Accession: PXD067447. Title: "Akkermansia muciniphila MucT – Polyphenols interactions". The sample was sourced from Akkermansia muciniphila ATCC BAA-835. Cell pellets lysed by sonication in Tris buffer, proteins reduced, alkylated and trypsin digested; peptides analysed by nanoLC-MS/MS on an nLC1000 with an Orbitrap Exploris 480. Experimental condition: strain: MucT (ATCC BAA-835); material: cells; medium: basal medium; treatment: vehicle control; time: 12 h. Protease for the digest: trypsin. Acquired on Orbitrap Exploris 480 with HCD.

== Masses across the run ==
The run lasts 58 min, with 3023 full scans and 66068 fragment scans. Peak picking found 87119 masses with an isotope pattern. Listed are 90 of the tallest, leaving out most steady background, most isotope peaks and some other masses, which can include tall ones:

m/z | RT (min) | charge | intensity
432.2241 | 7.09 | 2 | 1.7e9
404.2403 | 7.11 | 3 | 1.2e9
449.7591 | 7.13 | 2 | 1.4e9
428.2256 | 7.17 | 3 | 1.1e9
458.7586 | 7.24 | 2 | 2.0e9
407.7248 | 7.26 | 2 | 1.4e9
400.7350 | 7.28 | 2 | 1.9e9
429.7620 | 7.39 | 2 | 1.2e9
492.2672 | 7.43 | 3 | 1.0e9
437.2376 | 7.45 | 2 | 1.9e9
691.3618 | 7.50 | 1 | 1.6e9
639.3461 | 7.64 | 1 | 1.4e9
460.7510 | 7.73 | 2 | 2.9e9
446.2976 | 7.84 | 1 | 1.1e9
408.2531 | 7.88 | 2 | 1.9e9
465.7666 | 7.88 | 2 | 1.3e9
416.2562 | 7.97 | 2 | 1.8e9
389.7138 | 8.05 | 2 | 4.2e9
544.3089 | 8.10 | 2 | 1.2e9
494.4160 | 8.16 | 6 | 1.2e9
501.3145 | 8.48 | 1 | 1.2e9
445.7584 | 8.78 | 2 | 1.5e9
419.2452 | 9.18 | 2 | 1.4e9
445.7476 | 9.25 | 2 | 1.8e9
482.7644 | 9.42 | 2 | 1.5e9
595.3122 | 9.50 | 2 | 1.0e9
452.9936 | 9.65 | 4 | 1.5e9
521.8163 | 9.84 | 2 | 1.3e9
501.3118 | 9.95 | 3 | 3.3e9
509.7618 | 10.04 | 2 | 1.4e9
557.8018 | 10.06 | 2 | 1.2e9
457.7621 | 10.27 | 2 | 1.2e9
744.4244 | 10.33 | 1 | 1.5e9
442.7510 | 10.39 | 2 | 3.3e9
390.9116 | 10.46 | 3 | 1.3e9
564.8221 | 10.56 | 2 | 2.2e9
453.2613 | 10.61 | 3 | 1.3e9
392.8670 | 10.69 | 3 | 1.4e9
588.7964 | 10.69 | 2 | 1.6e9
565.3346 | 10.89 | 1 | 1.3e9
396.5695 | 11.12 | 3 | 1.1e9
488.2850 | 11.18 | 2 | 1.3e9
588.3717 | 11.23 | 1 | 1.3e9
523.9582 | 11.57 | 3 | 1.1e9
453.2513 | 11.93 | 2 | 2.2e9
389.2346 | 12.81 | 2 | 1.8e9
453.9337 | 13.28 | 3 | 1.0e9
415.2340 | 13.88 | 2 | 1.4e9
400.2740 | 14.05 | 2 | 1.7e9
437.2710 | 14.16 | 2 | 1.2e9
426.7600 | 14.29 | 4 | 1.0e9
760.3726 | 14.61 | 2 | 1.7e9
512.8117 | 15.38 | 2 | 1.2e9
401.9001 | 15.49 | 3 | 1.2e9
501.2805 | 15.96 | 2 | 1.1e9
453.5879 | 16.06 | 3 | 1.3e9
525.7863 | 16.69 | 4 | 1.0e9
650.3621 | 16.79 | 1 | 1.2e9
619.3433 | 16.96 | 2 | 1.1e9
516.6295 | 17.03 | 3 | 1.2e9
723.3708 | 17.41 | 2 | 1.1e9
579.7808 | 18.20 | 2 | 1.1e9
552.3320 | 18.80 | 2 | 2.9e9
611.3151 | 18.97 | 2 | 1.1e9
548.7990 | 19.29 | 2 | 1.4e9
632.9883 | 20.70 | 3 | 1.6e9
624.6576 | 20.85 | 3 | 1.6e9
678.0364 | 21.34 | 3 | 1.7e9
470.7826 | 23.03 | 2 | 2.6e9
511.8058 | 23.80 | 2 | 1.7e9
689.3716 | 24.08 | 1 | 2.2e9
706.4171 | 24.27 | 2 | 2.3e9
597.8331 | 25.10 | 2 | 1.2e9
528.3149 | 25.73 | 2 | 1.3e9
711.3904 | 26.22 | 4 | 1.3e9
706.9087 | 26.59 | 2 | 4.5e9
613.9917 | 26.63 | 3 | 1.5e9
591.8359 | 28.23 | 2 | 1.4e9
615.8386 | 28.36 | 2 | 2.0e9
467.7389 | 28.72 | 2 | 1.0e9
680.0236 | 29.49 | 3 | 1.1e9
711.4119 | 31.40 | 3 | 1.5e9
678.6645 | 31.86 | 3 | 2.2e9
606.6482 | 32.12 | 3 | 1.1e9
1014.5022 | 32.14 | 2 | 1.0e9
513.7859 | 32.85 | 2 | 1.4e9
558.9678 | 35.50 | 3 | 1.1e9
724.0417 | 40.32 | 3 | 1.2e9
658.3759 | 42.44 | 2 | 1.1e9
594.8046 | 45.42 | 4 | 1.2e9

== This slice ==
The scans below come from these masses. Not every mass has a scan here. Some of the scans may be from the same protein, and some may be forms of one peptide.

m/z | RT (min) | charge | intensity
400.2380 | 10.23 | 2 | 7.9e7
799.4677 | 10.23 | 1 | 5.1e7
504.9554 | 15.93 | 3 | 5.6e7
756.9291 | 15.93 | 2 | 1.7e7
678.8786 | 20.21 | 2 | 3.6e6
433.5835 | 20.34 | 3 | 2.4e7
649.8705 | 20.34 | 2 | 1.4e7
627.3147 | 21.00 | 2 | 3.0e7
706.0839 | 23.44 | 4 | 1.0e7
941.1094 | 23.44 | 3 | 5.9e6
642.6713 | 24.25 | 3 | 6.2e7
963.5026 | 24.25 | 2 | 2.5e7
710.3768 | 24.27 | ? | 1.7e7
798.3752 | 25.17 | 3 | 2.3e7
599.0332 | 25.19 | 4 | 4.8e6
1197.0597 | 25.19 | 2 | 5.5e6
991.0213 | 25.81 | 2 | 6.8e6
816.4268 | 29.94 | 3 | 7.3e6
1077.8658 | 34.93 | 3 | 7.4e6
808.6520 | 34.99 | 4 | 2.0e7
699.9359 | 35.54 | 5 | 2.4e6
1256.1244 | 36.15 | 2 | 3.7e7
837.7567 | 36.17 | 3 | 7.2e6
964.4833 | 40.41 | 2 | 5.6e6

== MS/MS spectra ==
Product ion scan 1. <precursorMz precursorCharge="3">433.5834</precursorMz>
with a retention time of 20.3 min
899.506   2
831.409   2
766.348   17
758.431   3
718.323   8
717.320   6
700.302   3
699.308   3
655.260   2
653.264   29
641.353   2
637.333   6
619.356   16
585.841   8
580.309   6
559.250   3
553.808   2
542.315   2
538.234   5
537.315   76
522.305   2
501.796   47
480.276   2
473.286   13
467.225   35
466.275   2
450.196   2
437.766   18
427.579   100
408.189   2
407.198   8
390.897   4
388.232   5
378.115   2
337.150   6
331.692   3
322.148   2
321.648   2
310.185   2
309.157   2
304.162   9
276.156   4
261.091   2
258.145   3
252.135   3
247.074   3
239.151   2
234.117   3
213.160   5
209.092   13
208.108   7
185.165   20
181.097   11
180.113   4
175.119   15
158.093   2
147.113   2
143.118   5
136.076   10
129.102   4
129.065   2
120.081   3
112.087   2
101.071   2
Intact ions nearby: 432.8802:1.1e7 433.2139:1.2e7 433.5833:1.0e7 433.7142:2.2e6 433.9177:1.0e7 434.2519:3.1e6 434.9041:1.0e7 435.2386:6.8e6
Assignment: QPAGAVRPSIFR, 99%
From: alpha-L-fucosidase (Amuc_0392, B2UNB9)
Peak assignments: 101.071 = a1, 112.087 = R-NH3 immonium, 120.081 = F immonium, 129.065 = int. AG, 158.093 = y1-NH3, 175.119 = y1, 208.108 = b2-H2O, 209.092 = b2-NH3, 310.185 = y5^2, 331.692 = b7-H2O^2, 337.150 = b4-NH3, 388.232 = y6^2, 390.897 = y11^3, 408.189 = b5-NH3, 427.579 = precursor-H2O^3, 437.766 = y7^2, 473.286 = y8^2, 480.276 = b10-H2O^2, 501.796 = y9^2, 522.305 = y4, 537.315 = y10^2, 553.808 = b11-H2O^2, 585.841 = y11^2, 619.356 = y5, 758.431 = y6-NH3
Probable second peptide in the scan: VLDMMEK [z=2] - 147.113 = y1, 213.160 = b2, 276.156 = y2, 407.198 = y3, 538.234 = y4, 653.264 = y5, 766.348 = y6

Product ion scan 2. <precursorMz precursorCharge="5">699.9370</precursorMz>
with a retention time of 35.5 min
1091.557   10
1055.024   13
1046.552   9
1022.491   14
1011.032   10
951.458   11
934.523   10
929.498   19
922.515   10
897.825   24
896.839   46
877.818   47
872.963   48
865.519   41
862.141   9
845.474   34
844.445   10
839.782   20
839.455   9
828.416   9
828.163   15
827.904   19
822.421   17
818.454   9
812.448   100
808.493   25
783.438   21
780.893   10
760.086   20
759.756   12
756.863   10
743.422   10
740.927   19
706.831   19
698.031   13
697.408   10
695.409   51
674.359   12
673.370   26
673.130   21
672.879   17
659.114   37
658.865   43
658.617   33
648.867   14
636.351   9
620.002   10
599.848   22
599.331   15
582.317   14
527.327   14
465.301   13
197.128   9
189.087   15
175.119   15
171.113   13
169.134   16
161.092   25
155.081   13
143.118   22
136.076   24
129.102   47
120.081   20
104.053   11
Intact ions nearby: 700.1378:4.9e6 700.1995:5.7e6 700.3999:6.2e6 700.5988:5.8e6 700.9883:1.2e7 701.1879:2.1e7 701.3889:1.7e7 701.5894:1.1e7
Assignment: TSGMTDKYQFEVSADGKNWTKVAEGEFSNLR, 60%; alternatively another sequence or form, 40%
From: alpha-L-fucosidase (Amuc_0392, B2UNB9), if the peptide is right
Peak assignments: 104.053 = M immonium, 120.081 = F immonium, 136.076 = Y immonium, 161.092 = a2, 175.119 = y1, 189.087 = b2, 636.351 = y5, 822.421 = y7, 951.458 = y8, 1022.491 = y9, 1055.024 = y19^2

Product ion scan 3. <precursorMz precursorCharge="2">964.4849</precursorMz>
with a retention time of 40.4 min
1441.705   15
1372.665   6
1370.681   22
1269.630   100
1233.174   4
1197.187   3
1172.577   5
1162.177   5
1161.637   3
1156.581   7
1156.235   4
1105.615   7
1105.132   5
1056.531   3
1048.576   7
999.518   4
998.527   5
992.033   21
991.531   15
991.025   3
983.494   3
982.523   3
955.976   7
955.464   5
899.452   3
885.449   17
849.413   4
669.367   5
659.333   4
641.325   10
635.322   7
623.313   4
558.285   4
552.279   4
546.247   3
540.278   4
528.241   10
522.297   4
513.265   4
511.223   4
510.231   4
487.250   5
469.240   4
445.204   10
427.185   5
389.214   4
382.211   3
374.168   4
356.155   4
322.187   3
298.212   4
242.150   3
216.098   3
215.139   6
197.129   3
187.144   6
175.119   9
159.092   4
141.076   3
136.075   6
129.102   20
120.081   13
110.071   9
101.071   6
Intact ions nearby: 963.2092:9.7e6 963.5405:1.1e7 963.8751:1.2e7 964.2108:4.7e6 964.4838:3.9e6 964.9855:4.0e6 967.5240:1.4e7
Assignment: ITGSQATPC(pam)ISEFSLFR, 90%
From: alpha-L-fucosidase (Amuc_0392, B2UNB9)
Peak assignments: 101.071 = Q immonium, 120.081 = F immonium, 175.119 = y1, 187.144 = a2, 197.129 = b2-H2O, 215.139 = b2, 216.098 = int. SQ, 322.187 = y2, 374.168 = int. TGSQ, 469.240 = b5-H2O, 487.250 = b5, 522.297 = y4, 540.278 = b6-H2O, 558.285 = b6, 635.322 = y10^2, 641.325 = b7-H2O, 659.333 = b7, 669.367 = y5, 885.449 = y7, 955.464 = precursor-H2O^2, 955.976 = precursor-NH3^2, 998.527 = y8, 1172.577 = y9, 1269.630 = y10, 1370.681 = y11, 1441.705 = y12

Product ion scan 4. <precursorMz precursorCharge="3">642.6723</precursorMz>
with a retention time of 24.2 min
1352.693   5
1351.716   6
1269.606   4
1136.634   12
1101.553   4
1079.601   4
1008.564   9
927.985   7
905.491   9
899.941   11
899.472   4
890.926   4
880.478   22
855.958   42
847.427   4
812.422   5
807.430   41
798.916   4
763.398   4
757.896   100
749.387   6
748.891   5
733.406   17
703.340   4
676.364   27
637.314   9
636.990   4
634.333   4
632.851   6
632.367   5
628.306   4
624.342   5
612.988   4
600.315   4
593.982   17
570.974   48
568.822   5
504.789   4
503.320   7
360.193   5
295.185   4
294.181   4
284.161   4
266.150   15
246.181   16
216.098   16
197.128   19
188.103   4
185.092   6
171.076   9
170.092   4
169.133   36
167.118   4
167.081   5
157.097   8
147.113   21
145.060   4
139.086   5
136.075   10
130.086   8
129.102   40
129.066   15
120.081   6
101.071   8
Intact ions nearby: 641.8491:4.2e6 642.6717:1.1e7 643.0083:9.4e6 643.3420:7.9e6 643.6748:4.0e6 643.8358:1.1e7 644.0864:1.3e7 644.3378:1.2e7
Assignment: AGSPVYSQGAKFTESGIVK, 99%
From: alpha-L-fucosidase (Amuc_0392, B2UNB9)
Peak assignments: 101.071 = a2, 120.081 = F immonium, 129.066 = b2, 129.102 = y1-H2O, 130.086 = y1-NH3, 136.075 = Y immonium, 145.060 = int. GS, 147.113 = y1, 157.097 = int. SP-CO, 167.081 = int. SP-H2O, 169.133 = int. PV-CO, 185.092 = int. SP, 188.103 = a3, 197.128 = int. PV, 216.098 = b3, 246.181 = y2, 266.150 = int. SPV-H2O, 284.161 = int. SPV, 360.193 = int. PVY, 503.320 = y5, 504.789 = y9^2, 568.822 = y11^2, 570.974 = y16^3, 624.342 = y12-NH3^2, 632.367 = y6, 632.851 = y12^2, 636.990 = precursor-NH3^3, 676.364 = y13^2, 703.340 = b14-H2O^2, 733.406 = y7, 748.891 = y14-H2O^2, 749.387 = y14-NH3^2, 757.896 = y14^2, 798.916 = y15-NH3^2, 807.430 = y15^2, 855.958 = y16^2, 880.478 = y8, 899.472 = y17^2, 927.985 = y18^2, 1008.564 = y9, 1079.601 = y10, 1136.634 = y11, 1351.716 = y13

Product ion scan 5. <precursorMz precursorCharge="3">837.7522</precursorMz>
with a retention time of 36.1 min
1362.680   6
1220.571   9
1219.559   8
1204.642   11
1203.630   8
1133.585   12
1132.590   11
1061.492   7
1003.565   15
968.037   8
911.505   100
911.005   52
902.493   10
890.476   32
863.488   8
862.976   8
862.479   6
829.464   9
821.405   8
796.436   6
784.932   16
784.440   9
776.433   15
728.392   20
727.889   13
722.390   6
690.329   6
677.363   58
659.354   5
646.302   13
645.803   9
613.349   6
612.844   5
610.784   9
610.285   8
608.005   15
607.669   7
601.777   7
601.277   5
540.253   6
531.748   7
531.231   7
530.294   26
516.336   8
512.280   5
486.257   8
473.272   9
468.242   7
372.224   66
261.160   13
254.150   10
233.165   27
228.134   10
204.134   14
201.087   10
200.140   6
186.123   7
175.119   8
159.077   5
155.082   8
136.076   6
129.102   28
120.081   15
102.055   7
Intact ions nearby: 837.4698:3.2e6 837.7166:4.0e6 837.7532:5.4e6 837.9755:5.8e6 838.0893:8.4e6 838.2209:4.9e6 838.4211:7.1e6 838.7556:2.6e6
Assignment: FIGTSSLDGNSASAAEINVFGTPAGK, 90%
From: alpha-L-fucosidase (Amuc_0392, B2UNB9)
Peak assignments: 102.055 = E immonium, 120.081 = F immonium, 129.102 = y1-H2O, 186.123 = y2-H2O, 204.134 = y2, 228.134 = y5-H2O^2, 233.165 = a2, 261.160 = b2, 372.224 = y4, 473.272 = y5, 512.280 = y6-H2O, 530.294 = y6, 659.354 = y7-H2O, 677.363 = y7, 776.433 = y8, 821.405 = b8, 890.476 = y9, 1003.565 = y10, 1061.492 = b11-H2O, 1203.630 = y12, 1204.642 = y12 iso1, 1219.559 = b13-H2O, 1220.571 = b13-H2O iso1

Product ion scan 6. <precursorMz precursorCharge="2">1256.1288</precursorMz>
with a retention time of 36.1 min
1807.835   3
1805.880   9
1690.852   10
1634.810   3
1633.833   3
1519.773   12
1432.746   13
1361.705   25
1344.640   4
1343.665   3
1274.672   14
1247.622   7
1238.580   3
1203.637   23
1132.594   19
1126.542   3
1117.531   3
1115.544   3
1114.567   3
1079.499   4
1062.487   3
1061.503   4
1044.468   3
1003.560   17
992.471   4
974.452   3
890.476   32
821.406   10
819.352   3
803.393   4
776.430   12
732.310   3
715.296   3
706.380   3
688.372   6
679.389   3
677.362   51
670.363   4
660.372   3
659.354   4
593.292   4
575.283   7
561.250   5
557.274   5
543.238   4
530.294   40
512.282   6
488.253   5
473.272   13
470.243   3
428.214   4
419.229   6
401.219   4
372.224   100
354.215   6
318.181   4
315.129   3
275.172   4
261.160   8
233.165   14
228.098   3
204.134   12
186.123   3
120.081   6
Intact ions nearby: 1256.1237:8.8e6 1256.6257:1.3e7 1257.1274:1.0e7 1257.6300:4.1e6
The same neutral mass as scan 5, at another charge and at about the same time. Shared peaks include that scan's y4, y5, y6, y7, y8, y9, y10 and y12.
Assignment: FIGTSSLDGNSASAAEINVFGTPAGK, 99%
From: alpha-L-fucosidase (Amuc_0392, B2UNB9)
Peak assignments: 120.081 = F immonium, 186.123 = y2-H2O, 204.134 = y2, 233.165 = a2, 261.160 = b2, 275.172 = y3, 318.181 = b3, 354.215 = y4-H2O, 372.224 = y4, 401.219 = b4-H2O, 419.229 = b4, 428.214 = int. AEIN, 473.272 = y5, 488.253 = b5-H2O, 512.282 = y6-H2O, 530.294 = y6, 575.283 = b6-H2O, 593.292 = b6, 659.354 = y7-H2O, 677.362 = y7, 688.372 = b7-H2O, 706.380 = b7, 776.430 = y8, 803.393 = b8-H2O, 821.406 = b8, 890.476 = y9, 974.452 = b10-H2O, 992.471 = b10, 1003.560 = y10, 1079.499 = b11, 1117.531 = y24-NH3^2, 1132.594 = y11, 1203.637 = y12, 1247.622 = precursor-NH3^2, 1274.672 = y13, 1361.705 = y14, 1432.746 = y15, 1519.773 = y16, 1633.833 = y17, 1690.852 = y18, 1805.880 = y19

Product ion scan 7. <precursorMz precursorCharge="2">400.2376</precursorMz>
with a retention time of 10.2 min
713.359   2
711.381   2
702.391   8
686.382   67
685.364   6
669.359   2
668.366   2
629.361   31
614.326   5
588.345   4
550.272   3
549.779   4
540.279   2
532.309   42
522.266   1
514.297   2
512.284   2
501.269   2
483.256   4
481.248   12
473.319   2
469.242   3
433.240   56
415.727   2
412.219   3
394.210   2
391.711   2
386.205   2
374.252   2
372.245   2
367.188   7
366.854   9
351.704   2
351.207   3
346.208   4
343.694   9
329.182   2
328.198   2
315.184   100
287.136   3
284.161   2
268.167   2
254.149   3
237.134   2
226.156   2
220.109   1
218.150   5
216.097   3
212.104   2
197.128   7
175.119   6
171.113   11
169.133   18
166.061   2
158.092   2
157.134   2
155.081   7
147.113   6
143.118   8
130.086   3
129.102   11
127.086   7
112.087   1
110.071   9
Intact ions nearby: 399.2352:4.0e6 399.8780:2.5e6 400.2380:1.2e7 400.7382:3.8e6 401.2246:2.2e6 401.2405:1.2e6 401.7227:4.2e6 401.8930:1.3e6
Assignment: LGPVSQAK, 99%
From: alpha-L-fucosidase (Amuc_0392, B2UNB9)
Peak assignments: 127.086 = int. GP-CO, 129.102 = y1-H2O, 130.086 = y1-NH3, 143.118 = a2, 147.113 = y1, 155.081 = int. GP, 169.133 = int. PV-CO, 171.113 = b2, 197.128 = int. PV, 216.097 = int. SQ, 218.150 = y2, 254.149 = int. GPV, 268.167 = b3, 284.161 = int. PVS, 287.136 = int. SQA, 315.184 = y6^2, 328.198 = y3-H2O, 329.182 = y3-NH3, 343.694 = y7^2, 346.208 = y3, 386.205 = int. VSQA, 412.219 = int. PVSQ, 433.240 = y4, 483.256 = int. PVSQA, 514.297 = y5-H2O, 532.309 = y5, 629.361 = y6, 668.366 = y7-H2O, 669.359 = y7-NH3, 686.382 = y7

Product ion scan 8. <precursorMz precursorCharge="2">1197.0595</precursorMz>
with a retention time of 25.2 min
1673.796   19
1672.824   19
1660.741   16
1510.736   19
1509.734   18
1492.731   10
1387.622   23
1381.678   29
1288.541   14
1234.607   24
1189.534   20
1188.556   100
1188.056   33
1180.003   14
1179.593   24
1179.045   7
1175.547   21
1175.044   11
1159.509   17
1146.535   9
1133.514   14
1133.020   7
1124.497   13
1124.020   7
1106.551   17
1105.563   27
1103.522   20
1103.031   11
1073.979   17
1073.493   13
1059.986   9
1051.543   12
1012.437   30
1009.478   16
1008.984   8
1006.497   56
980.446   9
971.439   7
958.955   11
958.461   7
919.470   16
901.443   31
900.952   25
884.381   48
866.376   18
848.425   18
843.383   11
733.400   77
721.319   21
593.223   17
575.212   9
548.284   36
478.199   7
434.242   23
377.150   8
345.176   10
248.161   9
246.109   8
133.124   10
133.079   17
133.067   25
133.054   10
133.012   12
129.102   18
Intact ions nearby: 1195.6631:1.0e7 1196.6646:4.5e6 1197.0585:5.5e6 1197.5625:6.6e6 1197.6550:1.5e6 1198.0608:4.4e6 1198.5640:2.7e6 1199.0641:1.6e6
Assignment: TSGMTDKYQFEVSADGKNWTK, 99%
From: alpha-L-fucosidase (Amuc_0392, B2UNB9)
Peak assignments: 129.102 = y1-H2O, 246.109 = b3, 248.161 = y2, 345.176 = int. TDK, 377.150 = b4, 434.242 = y3, 478.199 = b5, 548.284 = y4, 575.212 = b6-H2O, 593.223 = b6, 721.319 = b7, 733.400 = y6, 848.425 = y7, 866.376 = b8-H2O, 884.381 = b8, 900.952 = y15^2, 901.443 = y8-H2O, 919.470 = y8, 958.461 = y16^2, 958.955 = y16^2 iso1, 971.439 = b18-H2O^2, 980.446 = b18^2, 1006.497 = y9, 1008.984 = y17^2, 1009.478 = y17^2 iso1, 1012.437 = b9, 1073.493 = b19^2, 1103.031 = y19^2, 1105.563 = y10, 1124.020 = b20^2, 1146.535 = y20^2, 1159.509 = b10, 1188.056 = precursor-H2O^2, 1188.556 = precursor-NH3^2, 1234.607 = y11, 1288.541 = b11, 1381.678 = y12, 1387.622 = b12, 1509.734 = y13, 1510.736 = y13 iso1

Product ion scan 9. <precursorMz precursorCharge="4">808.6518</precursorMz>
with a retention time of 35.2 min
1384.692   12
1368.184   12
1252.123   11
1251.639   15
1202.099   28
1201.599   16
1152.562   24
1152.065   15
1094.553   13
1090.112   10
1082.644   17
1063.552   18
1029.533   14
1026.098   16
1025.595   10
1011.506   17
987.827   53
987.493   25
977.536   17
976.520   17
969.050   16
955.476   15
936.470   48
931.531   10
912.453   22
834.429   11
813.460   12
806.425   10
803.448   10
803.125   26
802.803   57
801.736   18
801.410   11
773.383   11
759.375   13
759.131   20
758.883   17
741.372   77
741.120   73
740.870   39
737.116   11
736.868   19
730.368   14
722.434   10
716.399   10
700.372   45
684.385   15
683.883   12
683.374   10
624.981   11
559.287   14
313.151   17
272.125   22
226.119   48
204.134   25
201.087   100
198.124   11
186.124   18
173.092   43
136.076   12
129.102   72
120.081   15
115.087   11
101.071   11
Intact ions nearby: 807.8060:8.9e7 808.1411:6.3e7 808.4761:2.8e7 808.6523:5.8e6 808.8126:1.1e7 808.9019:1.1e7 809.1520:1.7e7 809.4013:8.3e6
Assignment: AEAPQSFVVDMGKPYQVSSFSYLPRQDGK, 99%
From: alpha-L-fucosidase (Amuc_0392, B2UNB9)
Peak assignments: 101.071 = Q immonium, 120.081 = F immonium, 129.102 = y1-H2O, 136.076 = Y immonium, 173.092 = a2, 186.124 = y2-H2O, 201.087 = b2, 204.134 = y2, 272.125 = b3, 313.151 = int. PQS, 559.287 = int. PQSFV, 700.372 = y6, 740.870 = y26^4, 741.120 = y26^4 iso1, 741.372 = y26^4 iso2, 801.410 = y21^3, 806.425 = y14^2, 813.460 = y7, 834.429 = y22^3, 912.453 = y24^3, 936.470 = y16^2, 976.520 = y8, 987.493 = y26^3, 987.827 = y26^3 iso1, 1063.552 = y9, 1094.553 = y19^2, 1152.065 = y20^2, 1152.562 = y20^2 iso1, 1201.599 = y21^2, 1202.099 = y21^2 iso1, 1368.184 = y24^2, 1384.692 = y12

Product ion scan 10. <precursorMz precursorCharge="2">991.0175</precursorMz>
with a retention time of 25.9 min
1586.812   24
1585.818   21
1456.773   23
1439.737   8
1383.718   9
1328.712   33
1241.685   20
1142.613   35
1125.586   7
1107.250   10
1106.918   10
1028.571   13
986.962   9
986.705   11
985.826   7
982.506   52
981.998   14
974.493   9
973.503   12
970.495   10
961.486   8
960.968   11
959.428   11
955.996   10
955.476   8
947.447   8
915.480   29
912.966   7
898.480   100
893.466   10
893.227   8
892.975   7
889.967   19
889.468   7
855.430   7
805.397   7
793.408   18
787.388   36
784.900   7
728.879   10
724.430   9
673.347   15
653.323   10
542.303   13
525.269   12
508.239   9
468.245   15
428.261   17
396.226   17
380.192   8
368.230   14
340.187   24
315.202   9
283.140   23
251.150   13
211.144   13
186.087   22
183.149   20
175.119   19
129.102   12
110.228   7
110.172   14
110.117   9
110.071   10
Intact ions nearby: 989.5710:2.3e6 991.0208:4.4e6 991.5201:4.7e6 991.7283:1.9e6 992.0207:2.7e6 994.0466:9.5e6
Assignment: ANPIEQSVNLKNMNGPVR, 99%
From: alpha-L-fucosidase (Amuc_0392, B2UNB9)
Peak assignments: 175.119 = y1, 183.149 = int. PI-CO, 186.087 = b2, 211.144 = int. PI, 283.140 = b3, 340.187 = int. PIE, 368.230 = a4, 396.226 = b4, 428.261 = y4, 468.245 = int. PIEQ, 508.239 = b5-NH3, 525.269 = b5, 542.303 = y5, 653.323 = b6, 673.347 = y6, 728.879 = y13^2, 784.900 = y14-NH3^2, 787.388 = y7, 793.408 = y14^2, 889.468 = y16-H2O^2, 889.967 = y16-NH3^2, 898.480 = y16^2, 915.480 = y8, 981.998 = precursor-H2O^2, 982.506 = precursor-NH3^2, 1028.571 = y9, 1125.586 = y10-NH3, 1142.613 = y10, 1241.685 = y11, 1328.712 = y12, 1439.737 = b13, 1456.773 = y13, 1585.818 = y14, 1586.812 = y14 iso1

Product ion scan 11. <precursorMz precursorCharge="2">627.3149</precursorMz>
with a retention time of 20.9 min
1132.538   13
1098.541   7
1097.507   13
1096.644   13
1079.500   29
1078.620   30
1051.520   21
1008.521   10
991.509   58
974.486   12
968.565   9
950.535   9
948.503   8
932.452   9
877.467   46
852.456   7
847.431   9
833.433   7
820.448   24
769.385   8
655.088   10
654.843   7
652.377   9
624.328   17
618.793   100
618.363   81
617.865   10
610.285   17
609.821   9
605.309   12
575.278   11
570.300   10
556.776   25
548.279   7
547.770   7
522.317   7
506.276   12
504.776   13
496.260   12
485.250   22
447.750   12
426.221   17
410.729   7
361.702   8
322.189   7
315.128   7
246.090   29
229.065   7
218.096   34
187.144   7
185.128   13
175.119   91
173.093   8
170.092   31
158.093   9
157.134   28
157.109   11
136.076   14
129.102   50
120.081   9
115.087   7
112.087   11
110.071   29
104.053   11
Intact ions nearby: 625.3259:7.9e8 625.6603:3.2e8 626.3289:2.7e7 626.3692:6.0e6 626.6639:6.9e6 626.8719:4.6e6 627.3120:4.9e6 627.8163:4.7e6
Assignment: NMNGPVRYFR, 99%
From: alpha-L-fucosidase (Amuc_0392, B2UNB9)
Peak assignments: 104.053 = M immonium, 112.087 = R-NH3 immonium, 120.081 = F immonium, 136.076 = Y immonium, 157.109 = y1-H2O, 158.093 = y1-NH3, 175.119 = y1, 218.096 = a2, 229.065 = b2-NH3, 246.090 = b2, 322.189 = y2, 410.729 = y6-NH3^2, 447.750 = y7^2, 485.250 = y3, 496.260 = y8-NH3^2, 504.776 = y8^2, 570.300 = y9^2, 618.793 = precursor-NH3^2, 624.328 = y4-NH3, 769.385 = b7, 820.448 = y6-NH3, 877.467 = y7-NH3, 932.452 = b8, 991.509 = y8-NH3, 1008.521 = y8, 1051.520 = a9, 1079.500 = b9

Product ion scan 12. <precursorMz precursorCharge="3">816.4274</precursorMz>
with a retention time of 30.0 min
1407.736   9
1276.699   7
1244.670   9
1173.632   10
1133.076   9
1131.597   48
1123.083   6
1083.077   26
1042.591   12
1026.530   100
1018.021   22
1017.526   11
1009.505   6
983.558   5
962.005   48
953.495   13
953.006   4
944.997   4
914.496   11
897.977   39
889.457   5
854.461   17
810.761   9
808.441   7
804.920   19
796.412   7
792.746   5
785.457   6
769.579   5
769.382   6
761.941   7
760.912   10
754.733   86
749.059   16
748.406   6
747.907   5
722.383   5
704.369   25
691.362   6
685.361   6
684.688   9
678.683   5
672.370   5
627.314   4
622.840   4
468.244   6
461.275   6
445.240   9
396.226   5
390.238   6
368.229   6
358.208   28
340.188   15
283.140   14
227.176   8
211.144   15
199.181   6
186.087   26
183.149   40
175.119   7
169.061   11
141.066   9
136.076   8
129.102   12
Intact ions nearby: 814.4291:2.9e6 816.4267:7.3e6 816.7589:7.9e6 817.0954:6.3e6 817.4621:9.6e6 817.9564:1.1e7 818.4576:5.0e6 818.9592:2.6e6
Relative to scan 10, the neutral mass is about 466.24 Da heavier. Shared peaks include scan 10's b2, b3, b4 and y1. Moved by the same mass, divided by the ion's charge: that scan's y13^2 to 962.005 (y16^2 here), y14^2 to 1026.530 (y17^2 here), y16^2 to 1131.597 (y19^2 here).
Assignment: ANPIEQSVNLKNMNGPVRYFR, 99%
From: alpha-L-fucosidase (Amuc_0392, B2UNB9)
Peak assignments: 136.076 = Y immonium, 169.061 = b2-NH3, 175.119 = y1, 183.149 = int. PI-CO, 186.087 = b2, 211.144 = int. PI, 283.140 = b3, 340.188 = int. PIE, 368.229 = a4, 396.226 = b4, 468.244 = int. PIEQ, 627.314 = y10^2, 691.362 = y11^2, 722.383 = y18^3, 747.907 = y12^2, 748.406 = y12^2 iso1, 754.733 = y19^3, 792.746 = y20^3, 796.412 = y13-NH3^2, 804.920 = y13^2, 854.461 = y14^2, 889.457 = y15-NH3^2, 897.977 = y15^2, 953.006 = y16-H2O^2, 953.495 = y16-NH3^2, 962.005 = y16^2, 1017.526 = y17-H2O^2, 1018.021 = y17-NH3^2, 1026.530 = y17^2, 1083.077 = y18^2, 1123.083 = y19-NH3^2, 1131.597 = y19^2

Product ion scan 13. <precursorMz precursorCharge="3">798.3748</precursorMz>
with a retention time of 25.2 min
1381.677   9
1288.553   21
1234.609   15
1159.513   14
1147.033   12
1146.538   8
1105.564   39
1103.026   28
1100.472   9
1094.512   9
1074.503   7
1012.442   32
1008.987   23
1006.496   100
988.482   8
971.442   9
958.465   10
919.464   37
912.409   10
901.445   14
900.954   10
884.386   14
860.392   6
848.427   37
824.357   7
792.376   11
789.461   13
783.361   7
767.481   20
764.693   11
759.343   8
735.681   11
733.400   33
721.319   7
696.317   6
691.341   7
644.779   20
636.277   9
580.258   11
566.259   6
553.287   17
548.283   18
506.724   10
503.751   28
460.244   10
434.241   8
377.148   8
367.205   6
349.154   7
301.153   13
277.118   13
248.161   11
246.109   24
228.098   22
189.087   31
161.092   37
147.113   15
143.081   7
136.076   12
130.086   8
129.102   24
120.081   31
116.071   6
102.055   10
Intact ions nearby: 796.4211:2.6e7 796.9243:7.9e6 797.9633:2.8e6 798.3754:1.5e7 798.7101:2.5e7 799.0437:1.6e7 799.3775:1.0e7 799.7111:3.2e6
Same neutral mass as scan 8, in a different charge state and at about the same time. Shared peaks include that scan's y10, y11, y12, y15^2, y16^2, y17^2, y19^2 and y20^2.
Assignment: TSGMTDKYQFEVSADGKNWTK, 99%
From: alpha-L-fucosidase (Amuc_0392, B2UNB9)
Peak assignments: 102.055 = E immonium, 116.071 = y2-NH3^2, 120.081 = F immonium, 129.102 = y1-H2O, 130.086 = y1-NH3, 136.076 = Y immonium, 147.113 = y1, 161.092 = a2, 189.087 = b2, 228.098 = b3-H2O, 246.109 = b3, 248.161 = y2, 277.118 = int. FE, 301.153 = int. DGK, 349.154 = a4, 367.205 = y6^2, 377.148 = b4, 434.241 = y3, 503.751 = y9^2, 506.724 = b9^2, 548.283 = y4, 553.287 = y10^2, 580.258 = b10^2, 644.779 = b11^2, 691.341 = y12^2, 721.319 = b7, 733.400 = y6, 735.681 = y19^3, 764.693 = y20^3, 792.376 = precursor-H2O^3, 848.427 = y7, 884.386 = b8, 900.954 = y15^2, 919.464 = y8, 958.465 = y16^2, 971.442 = b18-H2O^2, 988.482 = y9-H2O, 1006.496 = y9, 1008.987 = y17^2, 1012.442 = b9, 1074.503 = y18^2, 1094.512 = y19-NH3^2, 1103.026 = y19^2, 1105.564 = y10, 1146.538 = y20^2, 1147.033 = y20^2 iso1, 1159.513 = b10, 1234.609 = y11, 1288.553 = b11, 1381.677 = y12

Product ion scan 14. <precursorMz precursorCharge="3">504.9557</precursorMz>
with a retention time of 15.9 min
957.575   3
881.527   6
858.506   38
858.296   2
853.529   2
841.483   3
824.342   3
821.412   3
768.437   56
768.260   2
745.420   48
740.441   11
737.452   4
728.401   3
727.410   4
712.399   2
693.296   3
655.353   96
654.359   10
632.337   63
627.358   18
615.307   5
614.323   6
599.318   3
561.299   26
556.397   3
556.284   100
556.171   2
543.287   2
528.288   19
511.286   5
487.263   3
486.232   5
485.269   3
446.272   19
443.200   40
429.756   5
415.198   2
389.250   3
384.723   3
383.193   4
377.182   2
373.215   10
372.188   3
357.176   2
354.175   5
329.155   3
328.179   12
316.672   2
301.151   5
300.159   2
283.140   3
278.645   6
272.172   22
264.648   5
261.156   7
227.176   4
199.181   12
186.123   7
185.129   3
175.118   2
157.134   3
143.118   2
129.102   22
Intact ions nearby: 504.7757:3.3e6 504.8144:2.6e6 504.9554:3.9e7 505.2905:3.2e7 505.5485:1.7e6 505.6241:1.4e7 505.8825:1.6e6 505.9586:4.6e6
Assignment: RGDNLVIIADGKNK, 99%
From: alpha-L-fucosidase (Amuc_0392, B2UNB9)
Peak assignments: 129.102 = y1-H2O, 157.134 = int. IA-CO, 185.129 = int. IA, 186.123 = int. GK, 199.181 = int. II-CO, 227.176 = int. II, 261.156 = y2, 278.645 = b5^2, 301.151 = int. DGK, 316.672 = y6^2, 328.179 = b6^2, 329.155 = b3, 357.176 = int. IADG, 372.188 = int. ADGK, 373.215 = y7^2, 384.723 = b7^2, 389.250 = y3, 429.756 = y8^2, 443.200 = b4, 446.272 = y4, 528.288 = a5, 543.287 = y5-H2O, 556.284 = b5, 561.299 = y5, 614.323 = y6-H2O, 615.307 = y6-NH3, 627.358 = a6, 632.337 = y6, 655.353 = b6, 727.410 = y7-H2O, 728.401 = y7-NH3, 740.441 = a7, 745.420 = y7, 768.437 = b7, 841.483 = y8-NH3, 853.529 = a8, 858.506 = y8, 881.527 = b8, 957.575 = y9

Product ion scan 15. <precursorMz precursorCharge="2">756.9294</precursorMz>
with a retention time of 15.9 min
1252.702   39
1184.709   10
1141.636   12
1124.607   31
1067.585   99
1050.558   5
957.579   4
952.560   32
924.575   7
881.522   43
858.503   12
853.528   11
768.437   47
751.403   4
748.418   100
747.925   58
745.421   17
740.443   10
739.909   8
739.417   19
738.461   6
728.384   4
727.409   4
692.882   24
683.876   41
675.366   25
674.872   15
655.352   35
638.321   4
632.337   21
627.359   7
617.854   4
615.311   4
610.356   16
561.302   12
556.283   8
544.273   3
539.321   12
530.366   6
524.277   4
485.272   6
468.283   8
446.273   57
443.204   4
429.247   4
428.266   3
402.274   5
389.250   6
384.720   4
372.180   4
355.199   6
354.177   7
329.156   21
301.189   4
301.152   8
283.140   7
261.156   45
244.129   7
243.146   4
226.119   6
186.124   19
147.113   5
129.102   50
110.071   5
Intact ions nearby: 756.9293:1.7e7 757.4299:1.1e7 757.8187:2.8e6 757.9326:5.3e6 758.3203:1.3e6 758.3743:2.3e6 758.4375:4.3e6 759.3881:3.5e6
Same neutral mass as scan 14, at another charge and at about the same time. Recurring here: that scan's y2, y3, y4, y5, y6, y7, y8 and y9.
Assignment: RGDNLVIIADGKNK, 99%
From: alpha-L-fucosidase (Amuc_0392, B2UNB9)
Peak assignments: 129.102 = y1-H2O, 147.113 = y1, 186.124 = int. GK, 243.146 = y2-H2O, 244.129 = y2-NH3, 261.156 = y2, 301.152 = int. DGK, 329.156 = b3, 384.720 = b7^2, 389.250 = y3, 429.247 = y4-NH3, 443.204 = b4, 446.273 = y4, 544.273 = y5-NH3, 556.283 = b5, 561.302 = y5, 615.311 = y6-NH3, 617.854 = b12-H2O^2, 627.359 = a6, 632.337 = y6, 638.321 = b6-NH3, 655.352 = b6, 674.872 = b13-H2O^2, 675.366 = b13-NH3^2, 683.876 = b13^2, 727.409 = y7-H2O, 740.443 = a7, 745.421 = y7, 747.925 = precursor-H2O^2, 748.418 = precursor-NH3^2, 751.403 = b7-NH3, 768.437 = b7, 853.528 = a8, 858.503 = y8, 881.522 = b8, 952.560 = b9, 957.579 = y9, 1050.558 = b10-NH3, 1067.585 = b10, 1124.607 = b11, 1184.709 = y11, 1252.702 = b12

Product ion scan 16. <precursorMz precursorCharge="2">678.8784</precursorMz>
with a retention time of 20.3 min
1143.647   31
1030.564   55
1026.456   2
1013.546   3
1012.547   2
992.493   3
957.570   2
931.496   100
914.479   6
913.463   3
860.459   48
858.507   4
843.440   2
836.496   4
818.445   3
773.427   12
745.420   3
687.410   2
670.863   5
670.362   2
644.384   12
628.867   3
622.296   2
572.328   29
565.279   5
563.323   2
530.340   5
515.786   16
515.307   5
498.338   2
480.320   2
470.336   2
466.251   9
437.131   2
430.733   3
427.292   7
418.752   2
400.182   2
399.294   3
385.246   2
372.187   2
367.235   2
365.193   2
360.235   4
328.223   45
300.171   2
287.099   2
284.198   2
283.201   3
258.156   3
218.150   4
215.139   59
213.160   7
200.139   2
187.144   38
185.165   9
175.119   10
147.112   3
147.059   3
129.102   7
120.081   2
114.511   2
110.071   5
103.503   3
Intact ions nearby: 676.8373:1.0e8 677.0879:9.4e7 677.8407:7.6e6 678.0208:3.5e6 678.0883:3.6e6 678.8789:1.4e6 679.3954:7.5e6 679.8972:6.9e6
Relative to scan 15, the neutral mass is about 156.10 Da lighter. Shared peaks include scan 15's y1, y7, y8 and y9. Moved by the same mass: that scan's b4 to 287.099 (b3 here), b5 to 400.182 (b4 here).
Assignment: GDNLVIIADGKNK, 90%
From: alpha-L-fucosidase (Amuc_0392, B2UNB9)
Peak assignments: 129.102 = y1-H2O, 147.112 = y1, 287.099 = b3, 372.187 = a4, 400.182 = b4, 670.362 = precursor-NH3^2, 745.420 = y7, 858.507 = y8, 957.570 = y9

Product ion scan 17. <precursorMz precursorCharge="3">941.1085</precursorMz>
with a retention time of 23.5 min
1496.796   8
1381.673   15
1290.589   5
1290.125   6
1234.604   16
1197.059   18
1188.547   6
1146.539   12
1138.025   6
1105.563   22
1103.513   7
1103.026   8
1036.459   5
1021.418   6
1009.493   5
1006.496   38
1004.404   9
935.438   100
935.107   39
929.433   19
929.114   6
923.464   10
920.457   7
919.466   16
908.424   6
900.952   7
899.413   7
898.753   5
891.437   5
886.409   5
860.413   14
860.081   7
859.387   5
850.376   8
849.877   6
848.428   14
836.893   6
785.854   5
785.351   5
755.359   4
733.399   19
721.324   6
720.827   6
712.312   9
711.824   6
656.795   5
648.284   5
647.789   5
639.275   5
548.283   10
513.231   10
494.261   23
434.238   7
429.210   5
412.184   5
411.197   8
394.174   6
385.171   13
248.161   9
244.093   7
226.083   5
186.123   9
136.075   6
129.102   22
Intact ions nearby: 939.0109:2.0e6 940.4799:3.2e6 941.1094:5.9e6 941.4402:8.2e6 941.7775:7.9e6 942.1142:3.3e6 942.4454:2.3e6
Compared with scan 8, the neutral mass is about 428.20 Da heavier. The peaks in common include scan 8's y8, y9, y10, y11, y12, y15^2, y19^2 and y20^2. Shifted by that mass: scan 8's b6 to 1021.418 (b10 here).
Assignment: QDGKTSGMTDKYQFEVSADGKNWTK, 99%
From: alpha-L-fucosidase (Amuc_0392, B2UNB9)
Peak assignments: 129.102 = y1-H2O, 136.075 = Y immonium, 186.123 = int. GK, 226.083 = b2-H2O, 244.093 = b2, 248.161 = y2, 394.174 = b8-H2O^2, 411.197 = b4-H2O, 412.184 = b4-NH3, 429.210 = b4, 434.238 = y3, 513.231 = b5-NH3, 548.283 = y4, 647.789 = b12-H2O^2, 648.284 = b12-NH3^2, 656.795 = b12^2, 711.824 = b13-H2O^2, 712.312 = b13-NH3^2, 720.827 = b13^2, 721.324 = b13^2 iso1, 733.399 = y6, 785.351 = b14-H2O^2, 785.854 = b14-NH3^2, 836.893 = y14^2, 848.428 = y7, 849.877 = b15-H2O^2, 850.376 = b15-NH3^2, 860.081 = y23^3, 860.413 = y23^3 iso1, 899.413 = b16-H2O^2, 900.952 = y15^2, 908.424 = b16^2, 919.466 = y8, 935.107 = precursor-H2O^3, 935.438 = precursor-NH3^3, 1004.404 = b10-NH3, 1006.496 = y9, 1021.418 = b10, 1036.459 = b19-NH3^2, 1103.026 = y19^2, 1105.563 = y10, 1138.025 = y20-NH3^2, 1146.539 = y20^2, 1188.547 = y21-NH3^2, 1197.059 = y21^2, 1234.604 = y11, 1381.673 = y12

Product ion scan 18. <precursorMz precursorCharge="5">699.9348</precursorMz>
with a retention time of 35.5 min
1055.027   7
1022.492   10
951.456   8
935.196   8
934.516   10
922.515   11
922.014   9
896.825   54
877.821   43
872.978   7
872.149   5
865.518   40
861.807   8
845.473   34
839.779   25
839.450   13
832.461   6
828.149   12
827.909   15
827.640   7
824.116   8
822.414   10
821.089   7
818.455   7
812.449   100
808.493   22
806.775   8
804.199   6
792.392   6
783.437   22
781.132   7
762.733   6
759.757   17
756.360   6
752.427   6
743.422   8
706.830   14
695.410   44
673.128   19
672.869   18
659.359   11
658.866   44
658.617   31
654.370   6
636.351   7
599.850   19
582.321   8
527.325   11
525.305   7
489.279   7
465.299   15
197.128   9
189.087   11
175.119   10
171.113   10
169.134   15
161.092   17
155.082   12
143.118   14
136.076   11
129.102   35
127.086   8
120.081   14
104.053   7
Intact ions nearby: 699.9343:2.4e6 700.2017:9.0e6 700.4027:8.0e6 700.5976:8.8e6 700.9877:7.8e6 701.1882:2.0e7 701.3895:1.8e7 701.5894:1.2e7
Assignment: TSGMTDKYQFEVSADGKNWTKVAEGEFSNLR, 90%
From: alpha-L-fucosidase (Amuc_0392, B2UNB9)
Peak assignments: 104.053 = M immonium, 120.081 = F immonium, 136.076 = Y immonium, 161.092 = a2, 175.119 = y1, 189.087 = b2, 489.279 = y4, 636.351 = y5, 822.414 = y7, 951.456 = y8, 1022.492 = y9, 1055.027 = y19^2

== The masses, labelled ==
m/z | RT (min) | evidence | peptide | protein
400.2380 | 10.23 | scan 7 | LGPVSQAK | alpha-L-fucosidase (B2UNB9)
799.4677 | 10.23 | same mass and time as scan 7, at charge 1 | LGPVSQAK | alpha-L-fucosidase (B2UNB9)
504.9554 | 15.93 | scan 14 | RGDNLVIIADGKNK | alpha-L-fucosidase (B2UNB9)
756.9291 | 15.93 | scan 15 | RGDNLVIIADGKNK | alpha-L-fucosidase (B2UNB9)
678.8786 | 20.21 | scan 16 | GDNLVIIADGKNK | alpha-L-fucosidase (B2UNB9)
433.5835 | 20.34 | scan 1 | QPAGAVRPSIFR | alpha-L-fucosidase (B2UNB9)
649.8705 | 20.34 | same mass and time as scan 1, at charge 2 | QPAGAVRPSIFR | alpha-L-fucosidase (B2UNB9)
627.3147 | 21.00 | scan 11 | NMNGPVRYFR | alpha-L-fucosidase (B2UNB9)
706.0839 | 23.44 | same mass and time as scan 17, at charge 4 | QDGKTSGMTDKYQFEVSADGKNWTK | alpha-L-fucosidase (B2UNB9)
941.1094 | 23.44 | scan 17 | QDGKTSGMTDKYQFEVSADGKNWTK | alpha-L-fucosidase (B2UNB9)
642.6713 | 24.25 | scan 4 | AGSPVYSQGAKFTESGIVK | alpha-L-fucosidase (B2UNB9)
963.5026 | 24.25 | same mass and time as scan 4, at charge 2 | AGSPVYSQGAKFTESGIVK | alpha-L-fucosidase (B2UNB9)
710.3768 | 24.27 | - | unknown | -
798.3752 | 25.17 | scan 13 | TSGMTDKYQFEVSADGKNWTK | alpha-L-fucosidase (B2UNB9)
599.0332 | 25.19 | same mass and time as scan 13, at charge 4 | TSGMTDKYQFEVSADGKNWTK | alpha-L-fucosidase (B2UNB9)
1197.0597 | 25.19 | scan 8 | TSGMTDKYQFEVSADGKNWTK | alpha-L-fucosidase (B2UNB9)
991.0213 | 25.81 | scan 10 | ANPIEQSVNLKNMNGPVR | alpha-L-fucosidase (B2UNB9)
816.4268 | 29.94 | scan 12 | ANPIEQSVNLKNMNGPVRYFR | alpha-L-fucosidase (B2UNB9)
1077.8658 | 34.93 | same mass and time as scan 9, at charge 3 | AEAPQSFVVDMGKPYQVSSFSYLPRQDGK | alpha-L-fucosidase (B2UNB9)
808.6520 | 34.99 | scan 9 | AEAPQSFVVDMGKPYQVSSFSYLPRQDGK | alpha-L-fucosidase (B2UNB9)
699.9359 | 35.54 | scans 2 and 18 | TSGMTDKYQFEVSADGKNWTKVAEGEFSNLR | alpha-L-fucosidase (B2UNB9)
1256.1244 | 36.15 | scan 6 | FIGTSSLDGNSASAAEINVFGTPAGK | alpha-L-fucosidase (B2UNB9)
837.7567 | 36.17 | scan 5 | FIGTSSLDGNSASAAEINVFGTPAGK | alpha-L-fucosidase (B2UNB9)
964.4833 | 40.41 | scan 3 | ITGSQATPC(pam)ISEFSLFR | alpha-L-fucosidase (B2UNB9)

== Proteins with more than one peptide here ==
- Scans 1, 3, 4, 5, 6, 7, 8, 9, 10, 11, 12, 13, 14, 15, 16, 17 and 18: 14 peptides of alpha-L-fucosidase (Amuc_0392, B2UNB9). These scans cover residues 480-522, 534-552, 562-569 and 603-709 of its 709 residues. Scan 2 may belong here too.